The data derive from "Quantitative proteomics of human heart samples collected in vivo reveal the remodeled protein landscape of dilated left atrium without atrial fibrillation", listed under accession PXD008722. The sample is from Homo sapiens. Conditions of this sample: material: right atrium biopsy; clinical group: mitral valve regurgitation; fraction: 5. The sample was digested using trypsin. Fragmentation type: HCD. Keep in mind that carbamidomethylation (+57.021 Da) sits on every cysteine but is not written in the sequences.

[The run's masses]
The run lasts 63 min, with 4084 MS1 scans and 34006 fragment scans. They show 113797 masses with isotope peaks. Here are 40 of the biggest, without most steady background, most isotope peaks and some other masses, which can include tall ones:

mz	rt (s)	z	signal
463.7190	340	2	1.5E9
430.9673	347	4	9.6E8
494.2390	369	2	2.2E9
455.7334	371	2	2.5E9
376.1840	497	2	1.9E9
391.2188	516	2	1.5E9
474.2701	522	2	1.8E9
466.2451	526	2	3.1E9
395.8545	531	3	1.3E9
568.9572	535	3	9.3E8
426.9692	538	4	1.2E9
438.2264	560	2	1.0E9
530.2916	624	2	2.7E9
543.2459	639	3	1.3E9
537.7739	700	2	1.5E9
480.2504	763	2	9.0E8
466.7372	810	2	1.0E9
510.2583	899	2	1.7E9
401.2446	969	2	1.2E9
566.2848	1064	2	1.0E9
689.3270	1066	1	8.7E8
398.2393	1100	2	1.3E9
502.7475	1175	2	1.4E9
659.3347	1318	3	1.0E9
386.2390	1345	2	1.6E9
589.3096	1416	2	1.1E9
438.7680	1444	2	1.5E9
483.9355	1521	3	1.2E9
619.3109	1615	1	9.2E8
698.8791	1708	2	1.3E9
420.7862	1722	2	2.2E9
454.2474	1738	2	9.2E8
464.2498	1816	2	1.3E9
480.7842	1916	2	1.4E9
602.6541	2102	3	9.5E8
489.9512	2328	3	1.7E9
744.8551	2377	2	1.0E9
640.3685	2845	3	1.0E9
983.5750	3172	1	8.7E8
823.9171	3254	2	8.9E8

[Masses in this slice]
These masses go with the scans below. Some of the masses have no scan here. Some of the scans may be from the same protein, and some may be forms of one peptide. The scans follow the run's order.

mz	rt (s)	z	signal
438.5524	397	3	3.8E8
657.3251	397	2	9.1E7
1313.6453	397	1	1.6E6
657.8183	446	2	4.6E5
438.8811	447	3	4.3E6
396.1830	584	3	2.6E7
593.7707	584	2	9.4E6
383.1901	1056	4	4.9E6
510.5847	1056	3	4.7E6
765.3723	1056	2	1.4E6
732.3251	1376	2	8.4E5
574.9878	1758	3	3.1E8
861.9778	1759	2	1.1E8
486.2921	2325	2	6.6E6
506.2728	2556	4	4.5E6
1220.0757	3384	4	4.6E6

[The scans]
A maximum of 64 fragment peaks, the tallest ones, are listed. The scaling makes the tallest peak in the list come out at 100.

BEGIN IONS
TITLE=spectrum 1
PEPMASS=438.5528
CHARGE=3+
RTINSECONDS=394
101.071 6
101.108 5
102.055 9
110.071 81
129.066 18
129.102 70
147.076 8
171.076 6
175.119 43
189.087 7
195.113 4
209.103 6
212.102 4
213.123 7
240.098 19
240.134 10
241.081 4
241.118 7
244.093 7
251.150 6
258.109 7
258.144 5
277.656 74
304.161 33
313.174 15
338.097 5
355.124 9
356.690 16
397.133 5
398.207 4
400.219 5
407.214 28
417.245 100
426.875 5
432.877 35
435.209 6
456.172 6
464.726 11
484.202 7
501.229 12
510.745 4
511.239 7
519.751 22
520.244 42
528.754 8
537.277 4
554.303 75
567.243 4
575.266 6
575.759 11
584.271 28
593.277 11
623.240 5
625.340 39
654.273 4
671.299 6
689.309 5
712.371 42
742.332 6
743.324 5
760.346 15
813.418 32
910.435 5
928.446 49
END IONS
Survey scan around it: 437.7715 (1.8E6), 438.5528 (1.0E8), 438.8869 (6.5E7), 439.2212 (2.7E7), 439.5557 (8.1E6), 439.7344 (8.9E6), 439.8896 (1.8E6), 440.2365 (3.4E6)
Peptide: KEQDTSAHLER (99%)
Interpreted peaks: imm(Q) at 101.071; a1 at 101.108; imm(E) at 102.055; imm(H) at 110.071; internal TS-H2O at 171.076; y1 at 175.119; internal TS at 189.087; internal AH at 209.103; internal EQ-H2O at 240.098; b2-H2O at 240.134; b2-NH3 at 241.118; internal QD at 244.093; internal HL at 251.150; internal EQ at 258.109; b2 at 258.144; y4^2 at 277.656; y2 at 304.161; y5^2 at 313.174; y6^2 at 356.690; y7-H2O^2 at 398.207; y3-NH3 at 400.219; y7^2 at 407.214; y3 at 417.245; p-NH3^3 at 432.877; y8^2 at 464.726; b4-NH3 at 484.202; b4 at 501.229; y9-H2O^2 at 519.751; y9-NH3^2 at 520.244; y9^2 at 528.754; y4-NH3 at 537.277; y4 at 554.303; b5-H2O at 584.271; y10^2 at 593.277; y5 at 625.340; b6-H2O at 671.299; b6 at 689.309; y6 at 712.371; b7-H2O at 742.332; b7-NH3 at 743.324; b7 at 760.346; y7 at 813.418; y8-H2O at 910.435; y8 at 928.446

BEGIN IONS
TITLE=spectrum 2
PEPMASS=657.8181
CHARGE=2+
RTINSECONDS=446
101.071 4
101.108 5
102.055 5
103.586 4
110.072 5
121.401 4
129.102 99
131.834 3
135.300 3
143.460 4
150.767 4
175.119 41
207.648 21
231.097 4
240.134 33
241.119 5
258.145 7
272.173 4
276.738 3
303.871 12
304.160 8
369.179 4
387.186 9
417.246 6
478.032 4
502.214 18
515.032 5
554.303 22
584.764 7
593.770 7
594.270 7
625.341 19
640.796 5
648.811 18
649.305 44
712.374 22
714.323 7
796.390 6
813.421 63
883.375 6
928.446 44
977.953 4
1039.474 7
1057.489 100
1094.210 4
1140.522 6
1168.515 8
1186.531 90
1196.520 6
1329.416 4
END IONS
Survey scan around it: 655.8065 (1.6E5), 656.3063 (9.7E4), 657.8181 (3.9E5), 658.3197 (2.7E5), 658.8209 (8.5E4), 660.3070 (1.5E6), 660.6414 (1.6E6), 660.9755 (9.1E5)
Compared with scan 1, the neutral mass is about 0.99 Da heavier. Recurring here: scan 1's y1, y2, y3, y4, y5, y6, y7 and y8. Shifted by that mass, divided by the ion's charge: scan 1's b4 to 502.214, y10^2 to 593.770.
Peptide: KEQ[+0.9840]DTSAHLER (99%)
Interpreted peaks: a1 at 101.108; imm(E) at 102.055; imm(H) at 110.072; y1 at 175.119; b2-H2O at 240.134; b2-NH3 at 241.119; b2 at 258.145; y2 at 304.160; b3-H2O at 369.179; b3 at 387.186; y3 at 417.246; b4 at 502.214; y4 at 554.303; y10-H2O^2 at 584.764; y10^2 at 593.770; y10^2 iso1 at 594.270; y5 at 625.341; p-H2O^2 at 648.811; p-NH3^2 at 649.305; y6 at 712.374; y7-NH3 at 796.390; y7 at 813.421; y8 at 928.446; y9-H2O at 1039.474; y9 at 1057.489; b10 at 1140.522; y10-H2O at 1168.515; y10 at 1186.531

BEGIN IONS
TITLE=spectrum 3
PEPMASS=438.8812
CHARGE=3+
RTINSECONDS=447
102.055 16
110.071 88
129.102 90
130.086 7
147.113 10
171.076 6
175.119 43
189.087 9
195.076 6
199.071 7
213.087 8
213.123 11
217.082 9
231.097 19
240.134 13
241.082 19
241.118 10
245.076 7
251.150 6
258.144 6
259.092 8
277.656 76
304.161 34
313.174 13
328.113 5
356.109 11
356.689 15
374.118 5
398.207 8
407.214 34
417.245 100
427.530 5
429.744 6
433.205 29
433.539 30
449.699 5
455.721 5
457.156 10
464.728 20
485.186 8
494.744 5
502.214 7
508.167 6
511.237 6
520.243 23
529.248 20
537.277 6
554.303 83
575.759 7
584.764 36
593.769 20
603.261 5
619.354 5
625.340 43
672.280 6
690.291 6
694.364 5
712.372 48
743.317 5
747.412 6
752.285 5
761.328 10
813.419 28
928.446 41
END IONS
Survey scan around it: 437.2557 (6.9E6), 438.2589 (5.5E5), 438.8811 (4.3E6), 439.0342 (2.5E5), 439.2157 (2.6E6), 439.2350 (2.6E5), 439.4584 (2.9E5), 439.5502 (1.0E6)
Same neutral mass as scan 2, at another charge and at about the same time. Shared peaks include scan 2's y2, y3, y4, y5, y6, y7, y8 and y10^2.
Peptide: KEQ[+0.9840]DTSAHLER (99%)
Interpreted peaks: imm(E) at 102.055; imm(H) at 110.071; internal TS-H2O at 171.076; y1 at 175.119; internal TS at 189.087; internal DT-H2O at 199.071; internal DT at 217.082; internal EQ[+0.9840]-CO at 231.097; b2-H2O at 240.134; internal EQ[+0.9840]-H2O at 241.082; b2-NH3 at 241.118; internal Q[+0.9840]D at 245.076; internal HL at 251.150; b2 at 258.144; internal EQ[+0.9840] at 259.092; y4^2 at 277.656; y2 at 304.161; y5^2 at 313.174; internal EQ[+0.9840]D-H2O at 356.109; y6^2 at 356.689; internal EQ[+0.9840]D at 374.118; y7-H2O^2 at 398.207; y7^2 at 407.214; y3 at 417.245; p-NH3^3 at 433.205; p-NH3^3 iso1 at 433.539; b8^2 at 449.699; y8-H2O^2 at 455.721; y8^2 at 464.728; b4-NH3 at 485.186; b4 at 502.214; y9-H2O^2 at 520.243; y9^2 at 529.248; y4-NH3 at 537.277; y4 at 554.303; y10-H2O^2 at 584.764; y10^2 at 593.769; b5 at 603.261; y5 at 625.340; b6-H2O at 672.280; b6 at 690.291; y6-H2O at 694.364; y6 at 712.372; b7-H2O at 743.317; b7 at 761.328; y7 at 813.419; y8 at 928.446

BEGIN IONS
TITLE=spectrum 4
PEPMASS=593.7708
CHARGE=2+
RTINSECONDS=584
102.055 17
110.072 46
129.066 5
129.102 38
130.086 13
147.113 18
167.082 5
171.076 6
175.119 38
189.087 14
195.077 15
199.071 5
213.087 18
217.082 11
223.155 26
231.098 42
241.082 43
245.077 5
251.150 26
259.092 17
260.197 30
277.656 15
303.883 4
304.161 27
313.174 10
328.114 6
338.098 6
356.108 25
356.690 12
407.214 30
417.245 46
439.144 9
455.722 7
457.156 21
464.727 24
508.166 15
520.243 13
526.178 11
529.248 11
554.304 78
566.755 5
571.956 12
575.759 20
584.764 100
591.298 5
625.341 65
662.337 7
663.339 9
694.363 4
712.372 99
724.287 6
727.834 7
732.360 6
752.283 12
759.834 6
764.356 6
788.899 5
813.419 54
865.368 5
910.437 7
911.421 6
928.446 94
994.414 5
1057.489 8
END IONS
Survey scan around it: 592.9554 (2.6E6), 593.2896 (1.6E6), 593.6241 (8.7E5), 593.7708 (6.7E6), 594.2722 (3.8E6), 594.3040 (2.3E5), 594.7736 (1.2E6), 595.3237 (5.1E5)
Compared with scan 2, the neutral mass is about 128.09 Da lighter. Recurring here: that scan's y2, y3, y4, y5, y6, y7, y8 and y9. Shifted by that mass: scan 2's b3 to 259.092 (b2 here).
Peptide: EQ[+0.9840]DTSAHLER (99%)
Interpreted peaks: a1 at 102.055; imm(H) at 110.072; internal TS-H2O at 171.076; y1 at 175.119; internal TS at 189.087; internal DT-H2O at 199.071; internal DT at 217.082; internal HL-CO at 223.155; a2 at 231.098; b2-H2O at 241.082; internal Q[+0.9840]D at 245.077; internal HL at 251.150; b2 at 259.092; y2 at 304.161; y5^2 at 313.174; b3-H2O at 356.108; y6^2 at 356.690; y7^2 at 407.214; y3 at 417.245; y8-H2O^2 at 455.722; b4-H2O at 457.156; y8^2 at 464.727; y9-H2O^2 at 520.243; y9^2 at 529.248; y4 at 554.304; p-H2O^2 at 584.764; y5 at 625.341; y6-H2O at 694.363; y6 at 712.372; b7-H2O at 752.283; y7 at 813.419; b8-H2O at 865.368; y8-H2O at 910.437; y8-NH3 at 911.421; y8 at 928.446; b9-H2O at 994.414; y9 at 1057.489

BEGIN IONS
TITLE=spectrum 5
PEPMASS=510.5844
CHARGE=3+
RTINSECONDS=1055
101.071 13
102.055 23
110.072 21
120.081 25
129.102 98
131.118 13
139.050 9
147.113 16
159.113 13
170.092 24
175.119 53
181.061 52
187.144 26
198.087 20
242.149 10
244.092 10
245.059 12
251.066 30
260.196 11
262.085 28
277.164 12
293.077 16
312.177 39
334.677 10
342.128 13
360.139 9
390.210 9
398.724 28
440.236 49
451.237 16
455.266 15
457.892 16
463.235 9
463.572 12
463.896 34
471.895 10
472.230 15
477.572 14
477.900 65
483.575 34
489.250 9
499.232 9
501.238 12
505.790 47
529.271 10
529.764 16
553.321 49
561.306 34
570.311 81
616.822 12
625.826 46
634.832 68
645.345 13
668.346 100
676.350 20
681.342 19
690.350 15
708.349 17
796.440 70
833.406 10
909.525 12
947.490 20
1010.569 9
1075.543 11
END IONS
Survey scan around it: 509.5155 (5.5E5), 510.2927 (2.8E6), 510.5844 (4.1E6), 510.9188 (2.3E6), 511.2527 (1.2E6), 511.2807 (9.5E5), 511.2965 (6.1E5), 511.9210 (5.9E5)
Peptide: NM[+15.9949]EQ[+0.9840]TIKDLQHR (99%)
Interpreted peaks: imm(Q) at 101.071; imm(E) at 102.055; imm(H) at 110.072; y1 at 175.119; b2-CH4SO at 198.087; internal LQ at 242.149; b2-NH3 at 245.059; b2 at 262.085; y4^2 at 277.164; y2 at 312.177; y5^2 at 334.677; internal EQ[+0.9840]T-H2O at 342.128; internal EQ[+0.9840]T at 360.139; y6-NH3^2 at 390.210; y6^2 at 398.724; y3 at 440.236; y7^2 at 455.266; p-CH4SO^3 at 489.250; y8^2 at 505.790; y4 at 553.321; y9-H2O^2 at 561.306; y9^2 at 570.311; y10-H2O^2 at 625.826; y10^2 at 634.832; y5 at 668.346; y11-CH4SO^2 at 676.350; y11^2 at 708.349; y6 at 796.440; y7 at 909.525; y8 at 1010.569

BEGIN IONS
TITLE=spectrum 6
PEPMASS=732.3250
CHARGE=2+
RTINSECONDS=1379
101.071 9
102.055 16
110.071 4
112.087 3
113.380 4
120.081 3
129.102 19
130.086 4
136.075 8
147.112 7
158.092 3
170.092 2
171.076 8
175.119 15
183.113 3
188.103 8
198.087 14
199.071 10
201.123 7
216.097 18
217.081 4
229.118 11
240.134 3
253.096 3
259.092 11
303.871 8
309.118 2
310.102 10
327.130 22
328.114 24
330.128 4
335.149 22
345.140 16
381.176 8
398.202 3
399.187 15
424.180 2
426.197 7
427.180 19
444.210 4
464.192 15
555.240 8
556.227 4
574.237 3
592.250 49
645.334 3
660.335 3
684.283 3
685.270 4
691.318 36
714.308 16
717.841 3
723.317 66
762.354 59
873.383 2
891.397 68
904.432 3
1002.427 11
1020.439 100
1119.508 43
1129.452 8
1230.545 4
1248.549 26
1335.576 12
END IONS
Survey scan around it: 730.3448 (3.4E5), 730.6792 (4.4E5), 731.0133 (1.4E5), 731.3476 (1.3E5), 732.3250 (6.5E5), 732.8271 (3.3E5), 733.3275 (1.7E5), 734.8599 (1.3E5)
Peptide: QSEVEEAVQECR (99%)
Interpreted peaks: a1 at 101.071; imm(E) at 102.055; imm(R-NH3) at 112.087; y1-NH3 at 158.092; y1 at 175.119; a2 at 188.103; b2-H2O at 198.087; b2-NH3 at 199.071; internal EV-CO at 201.123; b2 at 216.097; internal SE at 217.081; internal EV at 229.118; internal EE at 259.092; b3-H2O at 327.130; b3-NH3 at 328.114; internal EEA at 330.128; y2 at 335.149; b3 at 345.140; b4-H2O at 426.197; b4-NH3 at 427.180; b4 at 444.210; y3 at 464.192; b5-H2O at 555.240; b5-NH3 at 556.227; y4-H2O at 574.237; y4 at 592.250; b6-H2O at 684.283; b6-NH3 at 685.270; y5 at 691.318; p-H2O^2 at 723.317; y6 at 762.354; y7-H2O at 873.383; y7 at 891.397; y8-H2O at 1002.427; y8 at 1020.439; y9 at 1119.508; y10-H2O at 1230.545; y10 at 1248.549; y11 at 1335.576

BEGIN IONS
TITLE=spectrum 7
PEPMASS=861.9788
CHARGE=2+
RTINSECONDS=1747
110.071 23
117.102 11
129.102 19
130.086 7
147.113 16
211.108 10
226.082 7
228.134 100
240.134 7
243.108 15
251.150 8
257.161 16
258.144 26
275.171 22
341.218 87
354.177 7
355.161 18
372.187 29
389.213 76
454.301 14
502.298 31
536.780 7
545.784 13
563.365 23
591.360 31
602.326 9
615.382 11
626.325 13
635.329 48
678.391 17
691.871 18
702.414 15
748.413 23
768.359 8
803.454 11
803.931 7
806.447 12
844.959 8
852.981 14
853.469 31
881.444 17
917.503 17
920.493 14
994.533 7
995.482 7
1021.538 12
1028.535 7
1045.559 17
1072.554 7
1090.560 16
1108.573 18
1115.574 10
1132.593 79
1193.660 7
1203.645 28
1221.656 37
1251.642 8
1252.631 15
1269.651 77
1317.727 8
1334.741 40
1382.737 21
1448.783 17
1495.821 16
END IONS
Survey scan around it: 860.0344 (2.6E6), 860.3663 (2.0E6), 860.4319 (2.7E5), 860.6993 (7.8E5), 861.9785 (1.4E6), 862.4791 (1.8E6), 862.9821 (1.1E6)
Peptide: VQLLHSQNTSLINQK (99%)
Interpreted peaks: imm(H) at 110.071; y1-H2O at 129.102; y1-NH3 at 130.086; y1 at 147.113; b2-NH3 at 211.108; b2 at 228.134; internal QN at 243.108; internal LH at 251.150; y2-H2O at 257.161; y2-NH3 at 258.144; y2 at 275.171; b3 at 341.218; y3-NH3 at 372.187; y3 at 389.213; b4 at 454.301; y4 at 502.298; b10-H2O^2 at 545.784; a5 at 563.365; b5 at 591.360; b11-H2O^2 at 602.326; y5 at 615.382; y11-H2O^2 at 626.325; y11^2 at 635.329; b6 at 678.391; y12^2 at 691.871; y6 at 702.414; y13^2 at 748.413; y7 at 803.454; y14-NH3^2 at 803.931; b7 at 806.447; p-NH3^2 at 853.469; y8 at 917.503; b8 at 920.493; b9 at 1021.538; y9-NH3 at 1028.535; y9 at 1045.559; b10-H2O at 1090.560; b10 at 1108.573; y10-NH3 at 1115.574; y10 at 1132.593; a11 at 1193.660; b11-H2O at 1203.645; b11 at 1221.656; y11-H2O at 1251.642; y11-NH3 at 1252.631; y11 at 1269.651; b12 at 1334.741; y12 at 1382.737; b13 at 1448.783; y13 at 1495.821

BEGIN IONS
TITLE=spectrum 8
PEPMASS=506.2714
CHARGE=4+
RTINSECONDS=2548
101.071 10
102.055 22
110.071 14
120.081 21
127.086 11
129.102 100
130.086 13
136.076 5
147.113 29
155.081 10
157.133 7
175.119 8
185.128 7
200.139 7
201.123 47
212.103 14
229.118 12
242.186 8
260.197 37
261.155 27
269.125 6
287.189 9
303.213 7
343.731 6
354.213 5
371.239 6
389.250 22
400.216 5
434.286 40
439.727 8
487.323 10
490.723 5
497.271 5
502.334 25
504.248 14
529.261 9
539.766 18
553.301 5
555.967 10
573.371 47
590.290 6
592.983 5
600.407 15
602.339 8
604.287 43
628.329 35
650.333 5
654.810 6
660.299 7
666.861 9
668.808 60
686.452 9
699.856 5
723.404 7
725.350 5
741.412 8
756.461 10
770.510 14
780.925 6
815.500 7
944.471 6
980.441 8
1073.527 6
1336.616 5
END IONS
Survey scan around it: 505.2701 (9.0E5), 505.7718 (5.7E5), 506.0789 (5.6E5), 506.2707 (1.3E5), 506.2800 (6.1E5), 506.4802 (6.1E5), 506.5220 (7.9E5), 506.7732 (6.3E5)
Peptide: DLQHRLDEAEQ[+0.9840]LALKGGK (50%); or DLQHRLDEAEQ[+0.9840]IALKGGK (50%)
I/L variants: identical fragment masses.
Interpreted peaks (best match): imm(Q) at 101.071; imm(E) at 102.055; imm(H) at 110.071; y1-H2O at 129.102; y1-NH3 at 130.086; y1 at 147.113; internal LA-CO at 157.133; internal LA at 185.128; a2 at 201.123; b2 at 229.118; internal LK at 242.186; y3 at 261.155; y6^2 at 287.189; y7^2 at 343.731; y4-H2O at 371.239; y4 at 389.250; b7^2 at 439.727; y5 at 502.334; b8^2 at 504.248; b9^2 at 539.766; y15^3 at 555.967; y6 at 573.371; b10^2 at 604.287; b5 at 650.333; b11-NH3^2 at 660.299; b11^2 at 668.808; y7 at 686.452; b12^2 at 725.350; y8 at 815.500; b11 at 1336.616

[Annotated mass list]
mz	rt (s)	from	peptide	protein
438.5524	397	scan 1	KEQDTSAHLER	MYH6 (or a close relative)
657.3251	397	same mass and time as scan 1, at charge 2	KEQDTSAHLER	MYH6 (or a close relative)
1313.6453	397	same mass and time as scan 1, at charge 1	KEQDTSAHLER	MYH6 (or a close relative)
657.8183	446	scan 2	KEQ[+0.9840]DTSAHLER	MYH6 (or a close relative)
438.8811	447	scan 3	KEQ[+0.9840]DTSAHLER	MYH6 (or a close relative)
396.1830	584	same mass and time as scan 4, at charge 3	EQ[+0.9840]DTSAHLER	MYH6 (or a close relative)
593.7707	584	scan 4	EQ[+0.9840]DTSAHLER	MYH6 (or a close relative)
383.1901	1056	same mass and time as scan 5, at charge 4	NM[+15.9949]EQ[+0.9840]TIKDLQHR	MYH6 (or a close relative)
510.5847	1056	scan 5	NM[+15.9949]EQ[+0.9840]TIKDLQHR	MYH6 (or a close relative)
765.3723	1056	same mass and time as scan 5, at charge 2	NM[+15.9949]EQ[+0.9840]TIKDLQHR	MYH6 (or a close relative)
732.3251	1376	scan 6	QSEVEEAVQECR	MYH6
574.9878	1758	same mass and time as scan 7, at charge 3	VQLLHSQNTSLINQK	MYH6 (or a close relative)
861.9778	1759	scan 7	VQLLHSQNTSLINQK	MYH6 (or a close relative)
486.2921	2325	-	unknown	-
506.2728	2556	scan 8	DLQHRLDEAEQ[+0.9840]LALKGGK (I or L uncertain)	MYH6 (or a close relative)
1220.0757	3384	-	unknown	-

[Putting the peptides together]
- Scans 1, 2, 3, 4, 5, 6, 7 and 8: 6 peptides of Myosin-6 (MYH6, P13533). These scans cover residues 1715-1729, 1740-1751, 1773-1783 and 1787-1811 of its 1939 residues. 5 of the peptides could also come from a close relative.